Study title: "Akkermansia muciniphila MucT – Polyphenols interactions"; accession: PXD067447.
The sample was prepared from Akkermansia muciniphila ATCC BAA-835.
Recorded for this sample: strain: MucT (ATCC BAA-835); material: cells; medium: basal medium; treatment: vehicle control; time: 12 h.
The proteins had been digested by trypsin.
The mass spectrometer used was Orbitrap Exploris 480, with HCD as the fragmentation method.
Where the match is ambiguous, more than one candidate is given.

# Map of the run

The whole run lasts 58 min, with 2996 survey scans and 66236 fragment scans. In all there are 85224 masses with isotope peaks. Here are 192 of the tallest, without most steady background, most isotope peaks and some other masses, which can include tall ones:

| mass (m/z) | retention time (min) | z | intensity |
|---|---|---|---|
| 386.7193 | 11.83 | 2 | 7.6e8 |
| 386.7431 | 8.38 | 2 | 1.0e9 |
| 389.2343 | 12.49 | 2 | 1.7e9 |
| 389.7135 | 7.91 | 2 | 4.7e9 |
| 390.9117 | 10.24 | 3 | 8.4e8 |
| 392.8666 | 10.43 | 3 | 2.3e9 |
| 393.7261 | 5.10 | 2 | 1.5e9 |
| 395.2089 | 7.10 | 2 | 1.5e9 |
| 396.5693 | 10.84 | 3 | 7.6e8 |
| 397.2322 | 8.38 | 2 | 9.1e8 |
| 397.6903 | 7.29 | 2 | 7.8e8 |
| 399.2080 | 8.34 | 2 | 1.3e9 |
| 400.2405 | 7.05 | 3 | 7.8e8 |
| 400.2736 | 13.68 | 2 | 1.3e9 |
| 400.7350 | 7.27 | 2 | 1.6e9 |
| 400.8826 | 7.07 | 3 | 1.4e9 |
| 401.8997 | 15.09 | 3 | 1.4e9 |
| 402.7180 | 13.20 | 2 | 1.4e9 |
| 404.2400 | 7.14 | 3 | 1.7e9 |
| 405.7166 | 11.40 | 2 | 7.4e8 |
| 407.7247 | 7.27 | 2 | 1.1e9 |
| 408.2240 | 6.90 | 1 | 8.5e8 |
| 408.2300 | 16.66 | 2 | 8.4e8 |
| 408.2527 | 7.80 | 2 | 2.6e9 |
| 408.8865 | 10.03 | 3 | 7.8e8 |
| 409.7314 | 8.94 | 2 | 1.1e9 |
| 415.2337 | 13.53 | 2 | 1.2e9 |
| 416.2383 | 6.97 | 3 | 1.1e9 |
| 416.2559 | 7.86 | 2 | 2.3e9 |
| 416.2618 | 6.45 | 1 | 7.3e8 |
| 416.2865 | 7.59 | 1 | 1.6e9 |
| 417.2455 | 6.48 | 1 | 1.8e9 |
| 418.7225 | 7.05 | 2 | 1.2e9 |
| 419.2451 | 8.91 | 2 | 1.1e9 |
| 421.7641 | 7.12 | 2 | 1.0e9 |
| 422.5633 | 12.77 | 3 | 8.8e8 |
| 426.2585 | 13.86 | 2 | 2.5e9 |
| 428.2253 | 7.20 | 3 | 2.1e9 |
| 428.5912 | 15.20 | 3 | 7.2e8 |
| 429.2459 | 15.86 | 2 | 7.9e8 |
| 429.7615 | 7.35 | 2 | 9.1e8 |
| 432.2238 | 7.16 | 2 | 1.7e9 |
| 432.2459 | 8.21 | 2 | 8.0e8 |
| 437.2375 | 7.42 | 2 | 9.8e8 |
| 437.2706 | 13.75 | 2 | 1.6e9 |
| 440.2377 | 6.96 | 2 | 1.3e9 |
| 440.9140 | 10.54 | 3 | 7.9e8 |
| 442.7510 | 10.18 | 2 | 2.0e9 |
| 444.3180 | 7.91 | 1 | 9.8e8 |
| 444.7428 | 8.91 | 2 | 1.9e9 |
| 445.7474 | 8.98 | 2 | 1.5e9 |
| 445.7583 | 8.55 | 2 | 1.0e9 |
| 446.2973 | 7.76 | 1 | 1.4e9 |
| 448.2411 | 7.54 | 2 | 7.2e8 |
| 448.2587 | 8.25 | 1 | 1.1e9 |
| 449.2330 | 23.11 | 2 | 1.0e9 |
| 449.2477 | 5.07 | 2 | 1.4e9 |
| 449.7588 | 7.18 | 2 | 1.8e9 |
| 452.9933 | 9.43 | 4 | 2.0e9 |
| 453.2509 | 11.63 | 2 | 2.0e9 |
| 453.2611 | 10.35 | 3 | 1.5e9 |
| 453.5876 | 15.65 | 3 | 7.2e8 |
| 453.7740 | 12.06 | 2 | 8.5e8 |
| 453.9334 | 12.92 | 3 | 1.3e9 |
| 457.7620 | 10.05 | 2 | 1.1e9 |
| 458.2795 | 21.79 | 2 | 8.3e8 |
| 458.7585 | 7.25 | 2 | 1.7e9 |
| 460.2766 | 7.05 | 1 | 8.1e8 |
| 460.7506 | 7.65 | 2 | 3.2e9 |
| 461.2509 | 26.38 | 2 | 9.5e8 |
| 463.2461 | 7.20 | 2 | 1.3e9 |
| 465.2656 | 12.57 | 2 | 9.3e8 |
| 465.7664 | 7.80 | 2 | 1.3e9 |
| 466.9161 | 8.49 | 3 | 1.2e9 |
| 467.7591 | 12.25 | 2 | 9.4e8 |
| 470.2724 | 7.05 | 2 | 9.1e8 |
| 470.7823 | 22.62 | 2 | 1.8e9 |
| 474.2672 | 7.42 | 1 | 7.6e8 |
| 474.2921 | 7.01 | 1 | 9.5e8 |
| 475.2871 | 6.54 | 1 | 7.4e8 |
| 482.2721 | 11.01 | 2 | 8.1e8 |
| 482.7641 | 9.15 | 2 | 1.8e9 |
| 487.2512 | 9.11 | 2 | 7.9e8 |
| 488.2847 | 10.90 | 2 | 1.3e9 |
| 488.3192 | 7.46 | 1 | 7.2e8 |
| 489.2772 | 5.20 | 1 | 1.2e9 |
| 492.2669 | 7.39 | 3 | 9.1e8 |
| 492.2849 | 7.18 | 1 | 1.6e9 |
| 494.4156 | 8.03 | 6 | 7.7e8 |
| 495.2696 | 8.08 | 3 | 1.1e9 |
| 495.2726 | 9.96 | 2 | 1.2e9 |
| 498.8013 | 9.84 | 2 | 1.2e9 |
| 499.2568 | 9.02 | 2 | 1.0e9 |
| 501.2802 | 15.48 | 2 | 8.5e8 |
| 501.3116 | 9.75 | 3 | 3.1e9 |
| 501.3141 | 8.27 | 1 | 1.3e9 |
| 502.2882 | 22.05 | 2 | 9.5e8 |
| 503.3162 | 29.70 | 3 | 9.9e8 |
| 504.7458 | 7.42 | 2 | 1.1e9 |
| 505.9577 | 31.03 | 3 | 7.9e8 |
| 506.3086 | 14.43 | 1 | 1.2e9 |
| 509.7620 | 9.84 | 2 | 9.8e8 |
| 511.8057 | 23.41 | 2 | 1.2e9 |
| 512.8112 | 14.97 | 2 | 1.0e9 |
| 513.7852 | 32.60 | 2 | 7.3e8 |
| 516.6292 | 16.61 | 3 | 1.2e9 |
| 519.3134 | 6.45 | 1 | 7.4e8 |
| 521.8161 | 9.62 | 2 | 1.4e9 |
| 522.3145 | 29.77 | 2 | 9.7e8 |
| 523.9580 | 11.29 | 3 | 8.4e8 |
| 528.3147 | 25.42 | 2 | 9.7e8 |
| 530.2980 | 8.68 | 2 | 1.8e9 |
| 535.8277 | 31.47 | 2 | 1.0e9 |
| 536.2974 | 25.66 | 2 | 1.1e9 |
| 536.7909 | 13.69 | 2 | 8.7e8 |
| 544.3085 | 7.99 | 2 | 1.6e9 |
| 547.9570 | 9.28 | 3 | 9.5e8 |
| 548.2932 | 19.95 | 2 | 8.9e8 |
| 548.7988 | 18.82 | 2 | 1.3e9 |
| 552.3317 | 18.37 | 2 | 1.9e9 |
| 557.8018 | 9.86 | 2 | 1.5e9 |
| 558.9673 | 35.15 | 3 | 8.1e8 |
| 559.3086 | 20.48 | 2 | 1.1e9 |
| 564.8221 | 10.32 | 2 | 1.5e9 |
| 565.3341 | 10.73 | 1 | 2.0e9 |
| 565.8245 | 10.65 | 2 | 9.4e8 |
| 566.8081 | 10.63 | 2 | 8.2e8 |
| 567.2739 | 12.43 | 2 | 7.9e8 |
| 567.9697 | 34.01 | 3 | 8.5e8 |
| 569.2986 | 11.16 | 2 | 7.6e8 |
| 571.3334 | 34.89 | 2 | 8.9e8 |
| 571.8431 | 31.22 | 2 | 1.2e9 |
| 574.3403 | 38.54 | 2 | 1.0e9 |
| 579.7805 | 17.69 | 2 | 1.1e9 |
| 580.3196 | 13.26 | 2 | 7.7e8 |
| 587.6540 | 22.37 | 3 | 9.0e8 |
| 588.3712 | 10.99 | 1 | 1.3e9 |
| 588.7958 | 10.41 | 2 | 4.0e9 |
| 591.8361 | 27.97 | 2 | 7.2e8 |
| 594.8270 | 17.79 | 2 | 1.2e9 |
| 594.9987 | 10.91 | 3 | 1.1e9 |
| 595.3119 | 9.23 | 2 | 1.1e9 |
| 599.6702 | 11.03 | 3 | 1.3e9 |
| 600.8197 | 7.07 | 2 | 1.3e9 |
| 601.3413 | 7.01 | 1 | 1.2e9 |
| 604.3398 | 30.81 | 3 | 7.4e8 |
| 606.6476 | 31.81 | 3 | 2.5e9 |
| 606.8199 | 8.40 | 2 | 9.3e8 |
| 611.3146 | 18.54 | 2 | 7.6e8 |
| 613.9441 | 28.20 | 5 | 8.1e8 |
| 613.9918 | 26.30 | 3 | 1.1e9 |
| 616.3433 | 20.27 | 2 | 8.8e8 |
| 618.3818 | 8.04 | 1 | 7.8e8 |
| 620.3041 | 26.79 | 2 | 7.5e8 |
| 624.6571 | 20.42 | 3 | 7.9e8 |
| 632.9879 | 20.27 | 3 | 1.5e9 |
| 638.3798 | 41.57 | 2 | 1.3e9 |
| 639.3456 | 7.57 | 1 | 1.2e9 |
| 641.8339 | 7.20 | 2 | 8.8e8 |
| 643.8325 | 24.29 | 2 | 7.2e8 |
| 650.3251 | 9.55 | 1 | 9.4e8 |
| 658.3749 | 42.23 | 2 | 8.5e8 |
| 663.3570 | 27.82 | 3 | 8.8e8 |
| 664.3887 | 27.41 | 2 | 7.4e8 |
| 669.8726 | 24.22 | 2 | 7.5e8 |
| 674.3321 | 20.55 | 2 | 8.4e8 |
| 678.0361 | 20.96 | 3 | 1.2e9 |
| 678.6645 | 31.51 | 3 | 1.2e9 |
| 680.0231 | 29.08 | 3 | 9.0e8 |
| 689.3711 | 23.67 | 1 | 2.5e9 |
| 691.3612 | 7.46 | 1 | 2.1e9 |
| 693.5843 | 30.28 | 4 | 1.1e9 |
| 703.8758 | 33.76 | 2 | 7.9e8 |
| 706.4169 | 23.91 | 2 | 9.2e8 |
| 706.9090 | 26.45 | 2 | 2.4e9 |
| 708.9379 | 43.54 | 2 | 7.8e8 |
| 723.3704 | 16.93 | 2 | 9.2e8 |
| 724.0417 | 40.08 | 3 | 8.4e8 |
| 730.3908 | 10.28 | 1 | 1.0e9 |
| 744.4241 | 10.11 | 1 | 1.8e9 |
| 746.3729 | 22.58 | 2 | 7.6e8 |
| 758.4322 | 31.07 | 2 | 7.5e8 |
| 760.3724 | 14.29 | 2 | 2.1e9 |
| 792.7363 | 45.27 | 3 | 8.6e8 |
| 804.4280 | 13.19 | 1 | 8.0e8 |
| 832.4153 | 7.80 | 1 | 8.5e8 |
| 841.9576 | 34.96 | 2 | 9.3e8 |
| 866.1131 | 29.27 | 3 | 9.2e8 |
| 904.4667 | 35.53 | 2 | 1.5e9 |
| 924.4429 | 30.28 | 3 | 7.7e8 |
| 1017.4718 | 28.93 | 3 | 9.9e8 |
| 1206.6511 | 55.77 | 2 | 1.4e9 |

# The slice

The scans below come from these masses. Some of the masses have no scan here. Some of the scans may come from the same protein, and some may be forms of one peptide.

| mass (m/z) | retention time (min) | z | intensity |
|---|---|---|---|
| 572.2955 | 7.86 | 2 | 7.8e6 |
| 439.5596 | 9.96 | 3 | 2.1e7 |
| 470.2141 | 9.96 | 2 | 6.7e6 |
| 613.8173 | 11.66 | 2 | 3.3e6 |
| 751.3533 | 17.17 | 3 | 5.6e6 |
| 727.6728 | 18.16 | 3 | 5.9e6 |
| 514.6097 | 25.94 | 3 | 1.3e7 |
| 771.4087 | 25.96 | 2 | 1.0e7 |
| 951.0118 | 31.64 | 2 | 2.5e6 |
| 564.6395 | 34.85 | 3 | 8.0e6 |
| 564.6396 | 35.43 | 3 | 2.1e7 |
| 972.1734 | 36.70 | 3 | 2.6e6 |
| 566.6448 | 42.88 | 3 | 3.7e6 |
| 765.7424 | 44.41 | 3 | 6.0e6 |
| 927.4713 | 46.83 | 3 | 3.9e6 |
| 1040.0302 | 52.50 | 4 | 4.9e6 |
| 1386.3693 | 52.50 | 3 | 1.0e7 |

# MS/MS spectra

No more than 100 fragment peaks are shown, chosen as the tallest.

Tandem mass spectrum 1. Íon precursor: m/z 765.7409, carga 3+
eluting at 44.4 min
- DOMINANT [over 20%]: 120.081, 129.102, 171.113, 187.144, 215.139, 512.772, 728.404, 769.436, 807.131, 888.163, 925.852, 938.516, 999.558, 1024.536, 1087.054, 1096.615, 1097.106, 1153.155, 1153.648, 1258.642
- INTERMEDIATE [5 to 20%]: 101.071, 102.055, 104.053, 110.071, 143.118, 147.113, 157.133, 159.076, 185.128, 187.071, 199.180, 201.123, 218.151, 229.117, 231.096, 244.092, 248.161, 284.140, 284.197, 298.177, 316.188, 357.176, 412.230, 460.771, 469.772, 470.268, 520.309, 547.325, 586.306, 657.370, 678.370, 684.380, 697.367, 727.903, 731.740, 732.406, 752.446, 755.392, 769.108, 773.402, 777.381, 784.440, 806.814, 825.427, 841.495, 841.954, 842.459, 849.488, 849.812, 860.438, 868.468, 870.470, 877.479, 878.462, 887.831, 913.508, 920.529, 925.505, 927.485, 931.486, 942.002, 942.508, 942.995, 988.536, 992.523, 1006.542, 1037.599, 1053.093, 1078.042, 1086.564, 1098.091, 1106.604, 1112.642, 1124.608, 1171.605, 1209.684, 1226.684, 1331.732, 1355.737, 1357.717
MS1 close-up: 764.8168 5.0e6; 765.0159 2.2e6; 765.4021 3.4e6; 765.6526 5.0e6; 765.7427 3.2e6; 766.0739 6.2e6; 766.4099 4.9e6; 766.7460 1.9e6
Putative IDs:
- GEPWKVAGIVSFPGWHWLTK | 99%
Protein: FtsX-like permease family protein (Amuc_0334, B2UMW7)
Ion assignments: 147.113 (y1) | 248.161 (y2) | 547.325 (y4) | 684.380 (y5) | 870.470 (y6) | 927.485 (y7) | 1024.536 (y8) | 512.772 (y8 2+) | 1171.605 (y9) | 586.306 (y9 2+) | 1258.642 (y10) | 1357.717 (y11) | 913.508 (y16 2+) | 1006.542 (y17 2+) | 187.071 (b2) | 697.367 (b6) | 825.427 (b8) | 938.516 (b9) | 1124.608 (b11) | 129.102 (y1-H2O) | 1106.604 (b11-H2O) | 159.076 (a2) | 1096.615 (a11) | 777.381 (internal PGWHWL) | 102.055 (immonium E) | 110.071 (immonium H) | 120.081 (immonium F)
Likely interfering peptide: TITIADTGIGMTEADLVENLGTIAHSGTKK [z=4] - 215.139 (b2) | 316.188 (b3) | 520.309 (y5) | 657.370 (y6) | 728.404 (y7) | 773.402 (b8) | 999.558 (y10) | 1112.642 (y11) | 1226.684 (y12)

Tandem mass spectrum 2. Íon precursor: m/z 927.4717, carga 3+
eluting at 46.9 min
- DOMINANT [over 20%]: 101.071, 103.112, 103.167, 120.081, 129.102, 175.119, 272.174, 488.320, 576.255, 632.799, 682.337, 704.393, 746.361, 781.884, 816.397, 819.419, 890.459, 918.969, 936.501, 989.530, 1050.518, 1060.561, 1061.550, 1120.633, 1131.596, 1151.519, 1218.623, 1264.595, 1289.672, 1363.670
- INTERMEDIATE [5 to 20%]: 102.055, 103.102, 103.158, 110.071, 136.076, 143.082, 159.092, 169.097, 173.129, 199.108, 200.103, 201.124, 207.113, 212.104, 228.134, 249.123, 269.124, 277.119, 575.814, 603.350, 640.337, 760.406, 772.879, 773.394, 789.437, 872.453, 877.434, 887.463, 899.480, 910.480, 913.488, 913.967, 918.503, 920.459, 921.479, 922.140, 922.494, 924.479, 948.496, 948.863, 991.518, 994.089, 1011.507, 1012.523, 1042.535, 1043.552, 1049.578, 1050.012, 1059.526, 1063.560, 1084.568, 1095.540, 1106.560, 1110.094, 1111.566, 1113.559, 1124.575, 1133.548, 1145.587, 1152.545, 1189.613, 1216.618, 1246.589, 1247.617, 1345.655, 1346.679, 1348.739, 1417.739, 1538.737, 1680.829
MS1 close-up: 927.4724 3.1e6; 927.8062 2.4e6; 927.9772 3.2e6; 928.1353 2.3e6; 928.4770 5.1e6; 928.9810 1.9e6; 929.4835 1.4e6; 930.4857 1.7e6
Putative IDs:
- EFAENFRQELVQASAAVADTDSIIR | 99%
Protein: FtsX-like permease family protein (Amuc_0334, B2UMW7)
Ion assignments: 175.119 (y1) | 488.320 (y4) | 603.350 (y5) | 704.393 (y6) | 819.419 (y7) | 890.459 (y8) | 989.530 (y9) | 1060.561 (y10) | 1131.596 (y11) | 1218.623 (y12) | 1289.672 (y13) | 1417.739 (y14) | 277.119 (b2) | 1151.519 (b9) | 576.255 (b9 2+) | 1264.595 (b10) | 632.799 (b10 2+) | 1363.670 (b11) | 682.337 (b11 2+) | 746.361 (b12 2+) | 781.884 (b13 2+) | 872.453 (y8-H2O) | 1042.535 (y10-H2O) | 1043.552 (y10-NH3) | 1246.589 (b10-H2O) | 1345.655 (b11-H2O) | 772.879 (b13-H2O 2+) | 816.397 (b14-H2O 2+) | 102.055 (a1) | 249.123 (a2) | 921.479 (precursor-H2O 3+) | 143.082 (internal AA) | 173.129 (internal SI-CO) | 200.103 (internal QA) | 201.124 (internal SI) | 228.134 (internal VQ) | 101.071 (immonium Q) | 120.081 (immonium F)

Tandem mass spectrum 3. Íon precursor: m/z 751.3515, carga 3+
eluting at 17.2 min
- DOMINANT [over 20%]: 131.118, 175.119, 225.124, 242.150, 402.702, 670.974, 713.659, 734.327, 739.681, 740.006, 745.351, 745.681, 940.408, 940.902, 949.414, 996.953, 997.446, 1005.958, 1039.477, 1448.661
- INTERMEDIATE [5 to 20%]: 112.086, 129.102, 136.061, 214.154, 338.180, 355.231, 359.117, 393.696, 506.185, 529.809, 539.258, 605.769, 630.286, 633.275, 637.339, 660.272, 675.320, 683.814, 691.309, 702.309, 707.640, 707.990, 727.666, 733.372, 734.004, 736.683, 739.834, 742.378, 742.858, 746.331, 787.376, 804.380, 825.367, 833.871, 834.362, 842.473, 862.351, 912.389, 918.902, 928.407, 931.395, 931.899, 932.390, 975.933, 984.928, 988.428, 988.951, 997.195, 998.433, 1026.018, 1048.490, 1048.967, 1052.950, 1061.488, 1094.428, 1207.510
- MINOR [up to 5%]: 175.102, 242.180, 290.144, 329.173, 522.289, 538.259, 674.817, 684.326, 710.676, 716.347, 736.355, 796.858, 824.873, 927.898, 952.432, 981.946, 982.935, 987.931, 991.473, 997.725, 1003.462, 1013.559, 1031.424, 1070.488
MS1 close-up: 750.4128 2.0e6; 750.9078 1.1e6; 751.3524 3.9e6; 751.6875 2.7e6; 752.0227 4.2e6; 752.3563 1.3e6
Putative IDs:
- LQIGC[+71.0371]GNERGSFDEQTRDR | 70%
Protein: FtsX-like permease family protein (Amuc_0334, B2UMW7), if the peptide is right
Ion assignments: 175.119 (y1) | 290.144 (y2) | 338.180 (y5 2+) | 804.380 (y6) | 402.702 (y6 2+) | 605.769 (y10 2+) | 683.814 (y11 2+) | 833.871 (y14 2+) | 949.414 (y16 2+) | 633.275 (y16 3+) | 1005.958 (y17 2+) | 670.974 (y17 3+) | 713.659 (y18 3+) | 242.150 (b2) | 355.231 (b3) | 1448.661 (b13) | 981.946 (b17 2+) | 1039.477 (b18 2+) | 329.173 (y5-H2O 2+) | 787.376 (y6-NH3) | 393.696 (y6-H2O 2+) | 1048.490 (y8-H2O) | 674.817 (y11-H2O 2+) | 675.320 (y11-NH3 2+) | 739.834 (y12-NH3 2+) | 796.858 (y13-NH3 2+) | 824.873 (y14-H2O 2+) | 825.367 (y14-NH3 2+) | 912.389 (y15-NH3 2+) | 940.408 (y16-H2O 2+) | 940.902 (y16-NH3 2+) | 996.953 (y17-H2O 2+) | 997.446 (y17-NH3 2+) | 1061.488 (y18-NH3 2+) | 225.124 (b2-NH3) | 214.154 (a2) | 745.351 (precursor-H2O 3+) | 745.681 (precursor-NH3 3+) | 112.086 (immonium R-NH3)

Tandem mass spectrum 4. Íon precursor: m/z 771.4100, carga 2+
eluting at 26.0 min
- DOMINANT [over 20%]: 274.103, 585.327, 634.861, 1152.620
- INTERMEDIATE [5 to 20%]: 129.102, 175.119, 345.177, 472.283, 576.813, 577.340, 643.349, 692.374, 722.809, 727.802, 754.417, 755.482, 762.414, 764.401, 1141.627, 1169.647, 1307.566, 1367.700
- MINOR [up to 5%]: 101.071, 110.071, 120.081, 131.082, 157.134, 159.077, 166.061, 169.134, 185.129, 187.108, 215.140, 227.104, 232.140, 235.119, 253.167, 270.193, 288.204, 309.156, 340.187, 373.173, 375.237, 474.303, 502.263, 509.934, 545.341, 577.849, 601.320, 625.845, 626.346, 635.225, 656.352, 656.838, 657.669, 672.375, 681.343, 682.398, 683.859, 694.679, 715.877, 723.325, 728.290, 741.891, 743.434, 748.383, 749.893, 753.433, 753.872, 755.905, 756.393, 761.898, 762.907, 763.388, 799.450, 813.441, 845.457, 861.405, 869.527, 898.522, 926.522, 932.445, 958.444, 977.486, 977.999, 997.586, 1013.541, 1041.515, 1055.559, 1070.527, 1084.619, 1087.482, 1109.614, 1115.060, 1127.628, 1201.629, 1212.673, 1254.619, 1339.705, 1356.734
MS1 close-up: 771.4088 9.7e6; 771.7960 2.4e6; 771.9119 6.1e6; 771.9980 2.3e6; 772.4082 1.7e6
Putative IDs:
- SADVPELMARPSLR | 99%
Protein: FtsX-like permease family protein (Amuc_0334, B2UMW7)
Ion assignments: 175.119 (y1) | 288.204 (y2) | 375.237 (y3) | 472.283 (y4) | 1169.647 (y10) | 585.327 (y10 2+) | 634.861 (y11 2+) | 692.374 (y12 2+) | 159.077 (b2) | 274.103 (b3) | 373.173 (b4) | 1070.527 (b10) | 1254.619 (b12) | 1367.700 (b13) | 270.193 (y2-H2O) | 682.398 (y6-NH3) | 813.441 (y7-NH3) | 926.522 (y8-NH3) | 1055.559 (y9-NH3) | 1152.620 (y10-NH3) | 576.813 (y10-NH3 2+) | 626.346 (y11-NH3 2+) | 683.859 (y12-NH3 2+) | 131.082 (a2) | 345.177 (a4) | 1339.705 (a13) | 227.104 (internal PE) | 340.187 (internal PEL)

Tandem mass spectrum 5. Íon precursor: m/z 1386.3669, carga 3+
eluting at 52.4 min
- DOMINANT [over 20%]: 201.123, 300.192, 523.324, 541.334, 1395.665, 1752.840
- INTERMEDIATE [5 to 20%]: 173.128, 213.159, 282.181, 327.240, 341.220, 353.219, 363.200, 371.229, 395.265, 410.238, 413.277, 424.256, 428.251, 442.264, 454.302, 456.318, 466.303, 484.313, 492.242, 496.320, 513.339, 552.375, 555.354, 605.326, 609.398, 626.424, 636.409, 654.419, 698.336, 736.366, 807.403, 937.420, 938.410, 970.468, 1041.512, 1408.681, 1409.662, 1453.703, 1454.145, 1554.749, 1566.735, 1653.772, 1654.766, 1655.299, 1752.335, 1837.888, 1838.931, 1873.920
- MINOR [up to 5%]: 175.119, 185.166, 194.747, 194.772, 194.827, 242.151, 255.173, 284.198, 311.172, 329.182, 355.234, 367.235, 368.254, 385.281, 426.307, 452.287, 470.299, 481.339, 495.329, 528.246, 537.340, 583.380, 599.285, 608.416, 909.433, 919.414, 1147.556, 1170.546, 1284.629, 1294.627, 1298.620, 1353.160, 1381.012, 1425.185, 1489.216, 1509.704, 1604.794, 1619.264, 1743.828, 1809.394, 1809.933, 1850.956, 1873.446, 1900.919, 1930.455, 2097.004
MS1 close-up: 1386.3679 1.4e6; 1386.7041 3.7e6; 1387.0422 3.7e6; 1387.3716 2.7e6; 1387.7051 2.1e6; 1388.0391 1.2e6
Putative IDs:
- SIVLAGIPVAEMAGGSHPLFNPVFVSGNPQEAYAMLESTR | 99%
Protein: FtsX-like permease family protein (Amuc_0334, B2UMW7)
Ion assignments: 175.119 (y1) | 363.200 (y3) | 492.242 (y4) | 605.326 (y5) | 736.366 (y6) | 807.403 (y7) | 970.468 (y8) | 1041.512 (y9) | 1170.546 (y10) | 1395.665 (y12) | 698.336 (y12 2+) | 1509.704 (y13) | 1566.735 (y14) | 1653.772 (y15) | 1752.840 (y16) | 1752.335 (y33 2+) | 201.123 (b2) | 300.192 (b3) | 413.277 (b4) | 484.313 (b5) | 541.334 (b6) | 654.419 (b7) | 1743.828 (y33-NH3 2+) | 282.181 (b3-H2O) | 395.265 (b4-H2O) | 466.303 (b5-H2O) | 523.324 (b6-H2O) | 636.409 (b7-H2O) | 173.128 (a2) | 385.281 (a4) | 456.318 (a5) | 513.339 (a6) | 626.424 (a7) | 185.166 (internal IV-CO) | 213.159 (internal IV) | 242.151 (internal LAG) | 284.198 (internal VLA) | 311.172 (internal NPV) | 341.220 (internal VLAG) | 355.234 (internal LAGI) | 367.235 (internal GIPV) | 528.246 (internal PVAEM) | 599.285 (internal PVAEMA) | 1654.766 (y15 13C)

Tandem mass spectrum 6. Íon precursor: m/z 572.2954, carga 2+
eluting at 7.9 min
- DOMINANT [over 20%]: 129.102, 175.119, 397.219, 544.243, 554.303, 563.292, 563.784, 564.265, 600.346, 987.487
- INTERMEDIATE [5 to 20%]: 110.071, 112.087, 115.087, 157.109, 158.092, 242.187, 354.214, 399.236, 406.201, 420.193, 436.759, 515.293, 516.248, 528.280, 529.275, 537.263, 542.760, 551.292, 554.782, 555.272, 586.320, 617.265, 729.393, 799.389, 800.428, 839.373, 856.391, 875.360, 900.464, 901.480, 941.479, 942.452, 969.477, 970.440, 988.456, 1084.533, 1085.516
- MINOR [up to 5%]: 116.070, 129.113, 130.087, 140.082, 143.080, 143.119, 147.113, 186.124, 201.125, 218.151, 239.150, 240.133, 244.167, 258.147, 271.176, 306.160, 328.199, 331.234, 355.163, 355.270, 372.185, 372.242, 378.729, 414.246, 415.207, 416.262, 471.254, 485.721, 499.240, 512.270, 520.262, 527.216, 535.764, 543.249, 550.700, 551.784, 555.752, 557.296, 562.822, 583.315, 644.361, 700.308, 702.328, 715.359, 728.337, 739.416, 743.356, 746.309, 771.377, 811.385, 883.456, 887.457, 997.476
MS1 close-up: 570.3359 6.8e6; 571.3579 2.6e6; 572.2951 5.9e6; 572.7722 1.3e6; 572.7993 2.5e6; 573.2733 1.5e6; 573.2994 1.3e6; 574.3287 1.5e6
Putative IDs:
- RSGNEPSAGIR | 99%
Protein: FtsX-like permease family protein (Amuc_0334, B2UMW7)
Ion assignments: 175.119 (y1) | 416.262 (y4) | 600.346 (y6) | 729.393 (y7) | 900.464 (y9) | 987.487 (y10) | 415.207 (b4) | 544.243 (b5) | 728.337 (b7) | 856.391 (b9) | 969.477 (b10) | 157.109 (y1-H2O) | 158.092 (y1-NH3) | 271.176 (y2-NH3) | 328.199 (y3-NH3) | 399.236 (y4-NH3) | 583.315 (y6-NH3) | 527.216 (b5-NH3) | 839.373 (b9-NH3) | 129.113 (a1) | 941.479 (a10) | 563.292 (precursor-H2O 2+) | 563.784 (precursor-NH3 2+) | 112.087 (immonium R-NH3)

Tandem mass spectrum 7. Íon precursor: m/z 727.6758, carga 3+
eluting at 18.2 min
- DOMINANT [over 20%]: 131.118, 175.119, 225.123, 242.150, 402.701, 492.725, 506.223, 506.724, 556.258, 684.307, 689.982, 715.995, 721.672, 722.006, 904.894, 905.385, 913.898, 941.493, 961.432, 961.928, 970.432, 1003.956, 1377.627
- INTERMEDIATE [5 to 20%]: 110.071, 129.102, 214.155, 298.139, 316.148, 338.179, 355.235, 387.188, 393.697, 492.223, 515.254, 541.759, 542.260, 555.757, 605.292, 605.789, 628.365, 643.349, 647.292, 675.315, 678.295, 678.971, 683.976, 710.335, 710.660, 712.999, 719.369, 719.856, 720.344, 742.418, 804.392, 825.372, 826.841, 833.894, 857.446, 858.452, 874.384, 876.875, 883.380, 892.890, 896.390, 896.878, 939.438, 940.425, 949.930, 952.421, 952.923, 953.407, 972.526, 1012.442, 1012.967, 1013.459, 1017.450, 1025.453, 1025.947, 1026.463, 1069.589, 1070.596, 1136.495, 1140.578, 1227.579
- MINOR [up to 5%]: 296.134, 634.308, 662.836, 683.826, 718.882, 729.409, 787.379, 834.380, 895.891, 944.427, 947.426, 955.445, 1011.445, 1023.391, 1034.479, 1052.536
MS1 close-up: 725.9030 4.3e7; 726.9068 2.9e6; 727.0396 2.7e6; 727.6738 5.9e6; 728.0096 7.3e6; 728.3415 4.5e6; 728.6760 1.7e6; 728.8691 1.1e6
Putative IDs:
- LQIGCGNERGSFDEQTRDR | 90%
Protein: FtsX-like permease family protein (Amuc_0334, B2UMW7)
Ion assignments: 175.119 (y1) | 338.179 (y5 2+) | 804.392 (y6) | 402.701 (y6 2+) | 683.826 (y11 2+) | 833.894 (y14 2+) | 913.898 (y16 2+) | 970.432 (y17 2+) | 647.292 (y17 3+) | 1034.479 (y18 2+) | 689.982 (y18 3+) | 242.150 (b2) | 355.235 (b3) | 1377.627 (b13) | 1003.956 (b18 2+) | 787.379 (y6-NH3) | 393.697 (y6-H2O 2+) | 1136.495 (y9-NH3) | 675.315 (y11-NH3 2+) | 825.372 (y14-NH3 2+) | 876.875 (y15-NH3 2+) | 904.894 (y16-H2O 2+) | 905.385 (y16-NH3 2+) | 961.432 (y17-H2O 2+) | 961.928 (y17-NH3 2+) | 1025.453 (y18-H2O 2+) | 1025.947 (y18-NH3 2+) | 225.123 (b2-NH3) | 214.155 (a2) | 721.672 (precursor-H2O 3+) | 722.006 (precursor-NH3 3+) | 515.254 (internal EQTR)
Likely interfering peptide: DSIAQPDTPPSSIK [z=2] - 316.148 (b3) | 387.188 (b4) | 628.365 (y6) | 729.409 (y7) | 941.493 (y9)

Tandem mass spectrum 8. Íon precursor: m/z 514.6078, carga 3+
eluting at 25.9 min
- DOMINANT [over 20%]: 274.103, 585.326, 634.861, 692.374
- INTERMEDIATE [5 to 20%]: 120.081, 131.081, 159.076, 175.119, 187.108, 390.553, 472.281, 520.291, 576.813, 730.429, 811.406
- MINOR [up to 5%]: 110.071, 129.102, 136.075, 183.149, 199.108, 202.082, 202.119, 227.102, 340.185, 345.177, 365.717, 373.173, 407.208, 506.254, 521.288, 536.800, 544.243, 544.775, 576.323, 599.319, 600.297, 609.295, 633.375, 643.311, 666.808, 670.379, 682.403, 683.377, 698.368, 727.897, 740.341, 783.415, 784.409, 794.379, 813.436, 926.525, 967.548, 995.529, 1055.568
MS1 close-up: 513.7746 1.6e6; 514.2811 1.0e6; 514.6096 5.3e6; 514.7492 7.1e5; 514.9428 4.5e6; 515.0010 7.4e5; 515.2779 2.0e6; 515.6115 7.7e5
The same neutral mass as scan 4, in a different charge state and at about the same time. Shared peaks include scan 4's b2, b3, b4, y1, y10 2+, y11 2+ and y12 2+.
Putative IDs:
- SADVPELMARPSLR | 99%
Protein: FtsX-like permease family protein (Amuc_0334, B2UMW7)
Ion assignments: 175.119 (y1) | 536.800 (y9 2+) | 585.326 (y10 2+) | 634.861 (y11 2+) | 692.374 (y12 2+) | 727.897 (y13 2+) | 159.076 (b2) | 274.103 (b3) | 373.173 (b4) | 682.403 (y6-NH3) | 813.436 (y7-NH3) | 926.525 (y8-NH3) | 1055.568 (y9-NH3) | 576.323 (y10-H2O 2+) | 576.813 (y10-NH3 2+) | 131.081 (a2) | 345.177 (a4) | 199.108 (internal PE-CO) | 227.102 (internal PE) | 340.185 (internal PEL) | 698.368 (internal PELMAR)

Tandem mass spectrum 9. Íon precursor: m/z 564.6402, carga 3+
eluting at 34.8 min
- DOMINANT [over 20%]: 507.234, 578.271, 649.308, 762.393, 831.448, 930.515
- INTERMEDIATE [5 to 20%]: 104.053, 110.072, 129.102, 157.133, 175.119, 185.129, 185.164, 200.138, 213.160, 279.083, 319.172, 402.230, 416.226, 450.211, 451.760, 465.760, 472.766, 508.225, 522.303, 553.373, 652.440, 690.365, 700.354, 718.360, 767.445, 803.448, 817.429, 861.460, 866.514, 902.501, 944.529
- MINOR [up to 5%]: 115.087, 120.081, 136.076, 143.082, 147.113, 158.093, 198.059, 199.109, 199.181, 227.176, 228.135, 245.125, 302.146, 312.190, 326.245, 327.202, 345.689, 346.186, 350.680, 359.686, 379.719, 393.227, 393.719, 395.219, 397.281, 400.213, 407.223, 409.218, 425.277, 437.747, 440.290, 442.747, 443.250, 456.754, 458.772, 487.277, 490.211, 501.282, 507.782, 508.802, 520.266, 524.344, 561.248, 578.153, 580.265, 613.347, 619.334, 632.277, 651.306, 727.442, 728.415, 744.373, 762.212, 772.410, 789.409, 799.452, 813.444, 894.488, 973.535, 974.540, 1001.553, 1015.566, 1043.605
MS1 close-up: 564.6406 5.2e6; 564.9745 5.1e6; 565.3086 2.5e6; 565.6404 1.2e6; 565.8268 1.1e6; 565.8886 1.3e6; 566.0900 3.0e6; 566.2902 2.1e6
Putative IDs: no peptide assigned

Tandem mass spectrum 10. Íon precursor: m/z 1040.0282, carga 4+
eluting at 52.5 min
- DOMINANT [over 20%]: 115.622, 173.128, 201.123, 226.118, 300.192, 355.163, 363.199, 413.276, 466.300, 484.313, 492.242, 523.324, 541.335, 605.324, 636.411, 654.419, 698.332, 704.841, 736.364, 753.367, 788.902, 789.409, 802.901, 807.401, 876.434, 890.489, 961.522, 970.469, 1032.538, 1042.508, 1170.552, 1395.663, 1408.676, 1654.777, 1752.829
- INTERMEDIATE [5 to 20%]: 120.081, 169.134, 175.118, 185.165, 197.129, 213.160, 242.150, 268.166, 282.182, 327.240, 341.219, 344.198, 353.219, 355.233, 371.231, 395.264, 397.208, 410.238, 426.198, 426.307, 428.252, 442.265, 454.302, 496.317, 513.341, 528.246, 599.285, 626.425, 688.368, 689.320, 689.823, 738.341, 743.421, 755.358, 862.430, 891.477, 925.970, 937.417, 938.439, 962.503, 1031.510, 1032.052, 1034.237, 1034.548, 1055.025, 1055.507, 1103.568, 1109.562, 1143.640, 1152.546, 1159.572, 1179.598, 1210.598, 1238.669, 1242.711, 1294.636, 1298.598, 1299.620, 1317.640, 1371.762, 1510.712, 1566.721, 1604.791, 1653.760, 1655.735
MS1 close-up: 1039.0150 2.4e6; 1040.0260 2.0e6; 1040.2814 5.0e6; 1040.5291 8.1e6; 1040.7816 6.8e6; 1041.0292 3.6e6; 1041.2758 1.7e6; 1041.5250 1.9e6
Same neutral mass as scan 5, in a different charge state and at about the same time. Recurring here: that scan's y7, y8, y10, y12, y12 2+, y14, y15 and y16.
Putative IDs:
- SIVLAGIPVAEMAGGSHPLFNPVFVSGNPQEAYAMLESTR | 99%
Protein: FtsX-like permease family protein (Amuc_0334, B2UMW7)
Ion assignments: 175.118 (y1) | 363.199 (y3) | 492.242 (y4) | 605.324 (y5) | 736.364 (y6) | 807.401 (y7) | 970.469 (y8) | 1170.552 (y10) | 1298.598 (y11) | 1395.663 (y12) | 698.332 (y12 2+) | 755.358 (y13 2+) | 1566.721 (y14) | 1653.760 (y15) | 1752.829 (y16) | 201.123 (b2) | 300.192 (b3) | 413.276 (b4) | 484.313 (b5) | 541.335 (b6) | 654.419 (b7) | 1152.546 (y10-H2O) | 689.320 (y12-H2O 2+) | 689.823 (y12-NH3 2+) | 282.182 (b3-H2O) | 395.264 (b4-H2O) | 466.300 (b5-H2O) | 523.324 (b6-H2O) | 636.411 (b7-H2O) | 173.128 (a2) | 513.341 (a6) | 626.425 (a7) | 169.134 (internal PV-CO) | 185.165 (internal IV-CO) | 197.129 (internal PV) | 213.160 (internal IV) | 226.118 (internal PQ) | 242.150 (internal LAG) | 268.166 (internal GIP) | 341.219 (internal VLAG) | 344.198 (internal PVF) | 355.163 (internal PQE) | 355.233 (internal LAGI) | 397.208 (internal PVAE) | 426.198 (internal PQEA) | 528.246 (internal PVAEM) | 599.285 (internal PVAEMA) | 120.081 (immonium F) | 1654.777 (y15 13C)

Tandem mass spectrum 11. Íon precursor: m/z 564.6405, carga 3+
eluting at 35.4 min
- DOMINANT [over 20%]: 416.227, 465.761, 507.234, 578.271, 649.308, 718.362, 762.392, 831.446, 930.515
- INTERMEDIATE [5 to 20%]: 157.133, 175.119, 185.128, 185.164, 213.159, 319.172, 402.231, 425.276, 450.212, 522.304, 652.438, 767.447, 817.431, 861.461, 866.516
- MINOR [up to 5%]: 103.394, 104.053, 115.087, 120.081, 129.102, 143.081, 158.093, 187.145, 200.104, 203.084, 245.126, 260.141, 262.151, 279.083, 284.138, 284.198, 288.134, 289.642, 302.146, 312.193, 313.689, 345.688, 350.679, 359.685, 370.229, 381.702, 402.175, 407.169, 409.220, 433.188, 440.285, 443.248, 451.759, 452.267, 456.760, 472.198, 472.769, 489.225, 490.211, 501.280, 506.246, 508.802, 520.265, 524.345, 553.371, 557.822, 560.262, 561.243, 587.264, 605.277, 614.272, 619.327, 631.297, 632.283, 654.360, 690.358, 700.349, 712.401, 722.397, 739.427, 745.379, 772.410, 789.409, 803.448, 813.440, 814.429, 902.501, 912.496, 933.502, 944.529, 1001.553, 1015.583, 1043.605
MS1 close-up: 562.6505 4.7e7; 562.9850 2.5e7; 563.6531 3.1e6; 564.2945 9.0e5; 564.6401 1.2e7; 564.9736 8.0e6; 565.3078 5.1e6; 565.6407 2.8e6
Putative IDs: unknown

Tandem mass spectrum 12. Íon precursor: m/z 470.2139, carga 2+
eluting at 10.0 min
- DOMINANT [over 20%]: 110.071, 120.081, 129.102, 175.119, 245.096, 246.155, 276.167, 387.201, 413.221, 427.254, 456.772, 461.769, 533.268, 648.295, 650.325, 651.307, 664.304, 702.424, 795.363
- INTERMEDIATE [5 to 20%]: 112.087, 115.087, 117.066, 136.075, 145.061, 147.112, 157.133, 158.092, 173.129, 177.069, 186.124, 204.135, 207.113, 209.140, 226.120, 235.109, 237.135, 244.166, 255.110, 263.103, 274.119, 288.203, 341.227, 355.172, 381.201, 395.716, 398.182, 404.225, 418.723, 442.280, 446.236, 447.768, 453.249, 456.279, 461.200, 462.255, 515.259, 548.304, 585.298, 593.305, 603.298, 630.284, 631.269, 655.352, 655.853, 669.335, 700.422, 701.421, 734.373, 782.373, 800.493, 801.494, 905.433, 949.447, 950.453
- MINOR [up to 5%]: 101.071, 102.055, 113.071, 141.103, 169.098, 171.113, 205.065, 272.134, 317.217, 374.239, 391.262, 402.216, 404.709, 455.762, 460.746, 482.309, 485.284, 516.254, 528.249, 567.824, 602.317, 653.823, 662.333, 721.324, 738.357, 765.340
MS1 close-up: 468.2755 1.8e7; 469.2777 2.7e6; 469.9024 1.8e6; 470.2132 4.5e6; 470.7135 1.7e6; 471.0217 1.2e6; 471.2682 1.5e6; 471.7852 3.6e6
Putative IDs:
- GSFDEQTR | 99%
Protein: FtsX-like permease family protein (Amuc_0334, B2UMW7)
Ion assignments: 175.119 (y1) | 276.167 (y2) | 404.225 (y3) | 533.268 (y4) | 648.295 (y5) | 795.363 (y6) | 398.182 (y6 2+) | 145.061 (b2) | 158.092 (y1-NH3) | 387.201 (y3-NH3) | 515.259 (y4-H2O) | 630.284 (y5-H2O) | 631.269 (y5-NH3) | 274.119 (b3-H2O) | 117.066 (a2) | 101.071 (immonium Q) | 102.055 (immonium E) | 112.087 (immonium R-NH3) | 120.081 (immonium F)

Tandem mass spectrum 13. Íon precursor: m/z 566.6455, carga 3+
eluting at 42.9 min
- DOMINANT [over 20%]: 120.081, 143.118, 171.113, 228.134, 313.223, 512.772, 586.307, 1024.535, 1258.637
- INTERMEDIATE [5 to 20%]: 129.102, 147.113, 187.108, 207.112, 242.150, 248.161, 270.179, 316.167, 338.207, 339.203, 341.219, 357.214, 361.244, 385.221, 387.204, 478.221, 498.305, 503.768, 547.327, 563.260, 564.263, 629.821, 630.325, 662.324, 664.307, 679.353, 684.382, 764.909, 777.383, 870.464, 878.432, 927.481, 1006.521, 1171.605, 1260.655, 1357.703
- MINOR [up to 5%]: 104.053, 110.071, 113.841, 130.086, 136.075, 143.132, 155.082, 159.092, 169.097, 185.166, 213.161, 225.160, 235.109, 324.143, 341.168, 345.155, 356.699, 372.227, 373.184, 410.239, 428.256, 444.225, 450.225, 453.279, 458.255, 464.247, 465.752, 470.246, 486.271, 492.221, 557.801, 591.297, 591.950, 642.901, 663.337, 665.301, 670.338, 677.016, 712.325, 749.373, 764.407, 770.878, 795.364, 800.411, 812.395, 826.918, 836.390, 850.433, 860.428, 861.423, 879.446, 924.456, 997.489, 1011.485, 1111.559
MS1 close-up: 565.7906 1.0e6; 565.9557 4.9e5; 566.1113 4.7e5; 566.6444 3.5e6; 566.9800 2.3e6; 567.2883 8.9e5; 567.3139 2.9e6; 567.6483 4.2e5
Relative to scan 1, the neutral mass is about 597.29 Da lighter. Recurring here: scan 1's y6, y7, y8, y8 2+, y9, y9 2+, y10 and y11. Moved by the same mass: scan 1's b8 to 228.134 (b3 here).
Putative IDs:
- VAGIVSFPGWHWLTK | 99%
Protein: FtsX-like permease family protein (Amuc_0334, B2UMW7)
Ion assignments: 147.113 (y1) | 248.161 (y2) | 361.244 (y3) | 547.327 (y4) | 684.382 (y5) | 870.464 (y6) | 927.481 (y7) | 464.247 (y7 2+) | 1024.535 (y8) | 512.772 (y8 2+) | 1171.605 (y9) | 586.307 (y9 2+) | 1258.637 (y10) | 629.821 (y10 2+) | 1357.703 (y11) | 679.353 (y11 2+) | 764.407 (y13 2+) | 171.113 (b2) | 228.134 (b3) | 341.219 (b4) | 129.102 (y1-H2O) | 130.086 (y1-NH3) | 1006.521 (y8-H2O) | 503.768 (y8-H2O 2+) | 143.118 (a2) | 313.223 (a4) | 155.082 (internal PG) | 169.097 (internal VS-H2O) | 185.166 (internal IV-CO) | 187.108 (internal VS) | 207.112 (internal SF-CO) | 213.161 (internal IV) | 235.109 (internal SF) | 242.150 (internal AGI) | 270.179 (internal GIV) | 324.143 (internal WH) | 357.214 (internal GIVS) | 478.221 (internal PGWH) | 777.383 (internal PGWHWL) | 110.071 (immonium H) | 120.081 (immonium F) | 159.092 (immonium W) | 630.325 (y10 2+ 13C) | 764.909 (y13 2+ 13C)

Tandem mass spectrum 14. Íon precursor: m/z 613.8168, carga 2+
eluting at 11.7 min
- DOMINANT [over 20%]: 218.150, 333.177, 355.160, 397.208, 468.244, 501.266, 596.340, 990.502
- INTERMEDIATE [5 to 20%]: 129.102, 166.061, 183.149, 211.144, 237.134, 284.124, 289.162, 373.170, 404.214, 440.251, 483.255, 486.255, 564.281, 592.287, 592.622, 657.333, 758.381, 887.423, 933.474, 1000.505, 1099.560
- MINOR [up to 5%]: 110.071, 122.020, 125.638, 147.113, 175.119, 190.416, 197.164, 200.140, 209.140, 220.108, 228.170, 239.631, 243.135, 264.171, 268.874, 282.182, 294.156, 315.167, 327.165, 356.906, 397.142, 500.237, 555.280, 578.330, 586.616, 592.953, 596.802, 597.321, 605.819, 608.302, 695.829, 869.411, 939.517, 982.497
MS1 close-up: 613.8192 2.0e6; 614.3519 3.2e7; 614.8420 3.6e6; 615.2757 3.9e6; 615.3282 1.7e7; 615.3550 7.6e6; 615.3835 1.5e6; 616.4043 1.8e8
Putative IDs:
- VHGPVENGVYR | 90%
Protein: Apolipoprotein N-acyltransferase (lnt, B2UNL8)
Ion assignments: 175.119 (y1) | 933.474 (y8) | 990.502 (y9) | 564.281 (y10 2+) | 237.134 (b2) | 294.156 (b3) | 555.280 (y10-H2O 2+) | 209.140 (a2) | 110.071 (immonium H)

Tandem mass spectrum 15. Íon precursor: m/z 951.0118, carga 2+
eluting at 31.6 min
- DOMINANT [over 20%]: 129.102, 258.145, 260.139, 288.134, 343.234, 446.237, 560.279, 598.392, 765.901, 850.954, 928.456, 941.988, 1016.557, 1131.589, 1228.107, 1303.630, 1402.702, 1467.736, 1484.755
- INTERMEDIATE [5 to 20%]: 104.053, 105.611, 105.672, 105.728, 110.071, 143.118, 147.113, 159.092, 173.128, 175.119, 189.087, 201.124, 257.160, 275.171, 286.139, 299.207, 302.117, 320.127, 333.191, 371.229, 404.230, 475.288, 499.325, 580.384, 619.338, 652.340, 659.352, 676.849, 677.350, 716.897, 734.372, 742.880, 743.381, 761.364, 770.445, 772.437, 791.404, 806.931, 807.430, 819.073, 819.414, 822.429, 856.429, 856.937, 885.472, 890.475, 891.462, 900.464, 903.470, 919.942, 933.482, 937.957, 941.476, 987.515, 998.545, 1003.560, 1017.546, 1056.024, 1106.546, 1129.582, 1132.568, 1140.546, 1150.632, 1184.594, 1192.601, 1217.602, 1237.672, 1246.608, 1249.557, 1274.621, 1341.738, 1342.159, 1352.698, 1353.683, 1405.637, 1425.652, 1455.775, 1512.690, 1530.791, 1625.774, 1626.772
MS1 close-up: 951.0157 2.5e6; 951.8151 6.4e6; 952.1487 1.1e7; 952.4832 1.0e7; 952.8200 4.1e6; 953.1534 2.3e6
Putative IDs:
- TVGLKVGDDLMLVNPSSR | 99%
Protein: FtsX-like permease family protein (Amuc_0334, B2UMW7)
Ion assignments: 175.119 (y1) | 446.237 (y4) | 560.279 (y5) | 659.352 (y6) | 772.437 (y7) | 903.470 (y8) | 1016.557 (y9) | 1131.589 (y10) | 1246.608 (y11) | 1303.630 (y12) | 1402.702 (y13) | 1530.791 (y14) | 765.901 (y14 2+) | 850.954 (y16 2+) | 201.124 (b2) | 258.145 (b3) | 371.229 (b4) | 499.325 (b5) | 598.392 (b6) | 770.445 (b8) | 885.472 (b9) | 998.545 (b10) | 1129.582 (b11) | 1341.738 (b13) | 1455.775 (b14) | 580.384 (b6-H2O) | 173.128 (a2) | 343.234 (a4) | 299.207 (internal GLK) | 104.053 (immonium M)
Likely interfering peptide: TWKPLGPETAGMQVAWK [z=2] - 147.113 (y1) | 288.134 (b2) | 333.191 (y2) | 404.230 (y3) | 819.414 (y7) | 1217.602 (y11) | 1274.621 (y12) | 1484.755 (y14)

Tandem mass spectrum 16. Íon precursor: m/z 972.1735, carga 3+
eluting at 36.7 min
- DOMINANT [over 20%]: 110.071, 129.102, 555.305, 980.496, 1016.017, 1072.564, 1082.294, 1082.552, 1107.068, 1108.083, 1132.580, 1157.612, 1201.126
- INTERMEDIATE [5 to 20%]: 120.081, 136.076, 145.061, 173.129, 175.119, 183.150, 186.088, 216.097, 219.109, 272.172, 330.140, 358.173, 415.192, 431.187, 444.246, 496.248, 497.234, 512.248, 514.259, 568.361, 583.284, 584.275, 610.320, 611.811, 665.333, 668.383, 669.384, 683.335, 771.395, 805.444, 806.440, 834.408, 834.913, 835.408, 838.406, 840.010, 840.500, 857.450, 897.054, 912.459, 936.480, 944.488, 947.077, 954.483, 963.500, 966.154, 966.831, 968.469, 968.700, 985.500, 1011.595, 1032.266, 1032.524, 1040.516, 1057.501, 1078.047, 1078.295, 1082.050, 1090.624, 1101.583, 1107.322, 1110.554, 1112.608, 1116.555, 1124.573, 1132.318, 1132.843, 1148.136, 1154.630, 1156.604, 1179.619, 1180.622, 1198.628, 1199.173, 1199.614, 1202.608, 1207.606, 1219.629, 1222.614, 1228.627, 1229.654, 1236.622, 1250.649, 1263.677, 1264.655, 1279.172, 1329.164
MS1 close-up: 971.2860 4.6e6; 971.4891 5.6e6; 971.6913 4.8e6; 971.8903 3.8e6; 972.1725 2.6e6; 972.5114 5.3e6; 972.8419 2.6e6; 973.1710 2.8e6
Putative IDs:
- AANTGVSVALAPNGAVIADLRDSSGSPFTR | 90%
Protein: Apolipoprotein N-acyltransferase (lnt, B2UNL8)
Ion assignments: 175.119 (y1) | 838.406 (y8) | 1222.614 (y11) | 611.811 (y11 2+) | 980.496 (y19 2+) | 1016.017 (y20 2+) | 1072.564 (y21 2+) | 1108.083 (y22 2+) | 1157.612 (y23 2+) | 1201.126 (y24 2+) | 1250.649 (y25 2+) | 1279.172 (y26 2+) | 358.173 (b4) | 415.192 (b5) | 514.259 (b6) | 771.395 (b9) | 496.248 (b6-H2O) | 497.234 (b6-NH3) | 583.284 (b7-H2O) | 683.335 (b8-NH3) | 145.061 (internal SG) | 186.088 (internal AN) | 216.097 (internal NT) | 120.081 (immonium F)

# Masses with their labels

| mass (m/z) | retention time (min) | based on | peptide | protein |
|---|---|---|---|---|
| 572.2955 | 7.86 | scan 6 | RSGNEPSAGIR | FtsX-like permease family protein (B2UMW7) |
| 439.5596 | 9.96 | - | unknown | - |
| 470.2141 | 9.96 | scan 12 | GSFDEQTR | FtsX-like permease family protein (B2UMW7) |
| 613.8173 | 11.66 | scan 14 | VHGPVENGVYR | lnt |
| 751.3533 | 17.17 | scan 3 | LQIGC[+71.0371]GNERGSFDEQTRDR (uncertain) | FtsX-like permease family protein (B2UMW7), if the peptide is right |
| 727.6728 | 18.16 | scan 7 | LQIGCGNERGSFDEQTRDR | FtsX-like permease family protein (B2UMW7) |
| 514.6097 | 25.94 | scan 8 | SADVPELMARPSLR | FtsX-like permease family protein (B2UMW7) |
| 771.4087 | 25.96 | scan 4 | SADVPELMARPSLR | FtsX-like permease family protein (B2UMW7) |
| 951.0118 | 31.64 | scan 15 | TVGLKVGDDLMLVNPSSR | FtsX-like permease family protein (B2UMW7) |
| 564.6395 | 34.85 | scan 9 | unknown | - |
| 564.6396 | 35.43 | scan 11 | unknown | - |
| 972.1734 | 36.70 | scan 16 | AANTGVSVALAPNGAVIADLRDSSGSPFTR | lnt |
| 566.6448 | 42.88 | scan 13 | VAGIVSFPGWHWLTK | FtsX-like permease family protein (B2UMW7) |
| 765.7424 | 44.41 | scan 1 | GEPWKVAGIVSFPGWHWLTK | FtsX-like permease family protein (B2UMW7) |
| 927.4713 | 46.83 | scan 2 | EFAENFRQELVQASAAVADTDSIIR | FtsX-like permease family protein (B2UMW7) |
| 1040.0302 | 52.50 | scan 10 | SIVLAGIPVAEMAGGSHPLFNPVFVSGNPQEAYAMLESTR | FtsX-like permease family protein (B2UMW7) |
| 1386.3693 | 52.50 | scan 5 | SIVLAGIPVAEMAGGSHPLFNPVFVSGNPQEAYAMLESTR | FtsX-like permease family protein (B2UMW7) |

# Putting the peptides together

- Scans 1, 2, 4, 5, 6, 7, 8, 10, 12, 13 and 15: 9 peptides of FtsX-like permease family protein (Amuc_0334, B2UMW7). These scans cover residues 106-124, 253-277, 558-571, 602-641, 652-669, 672-682 and 692-711 of its 941 residues. Scan 3 may belong here too.
- Scans 14 and 16: 2 peptides of Apolipoprotein N-acyltransferase (lnt, B2UNL8). These scans cover residues 536-565 and 611-621 of its 629 residues.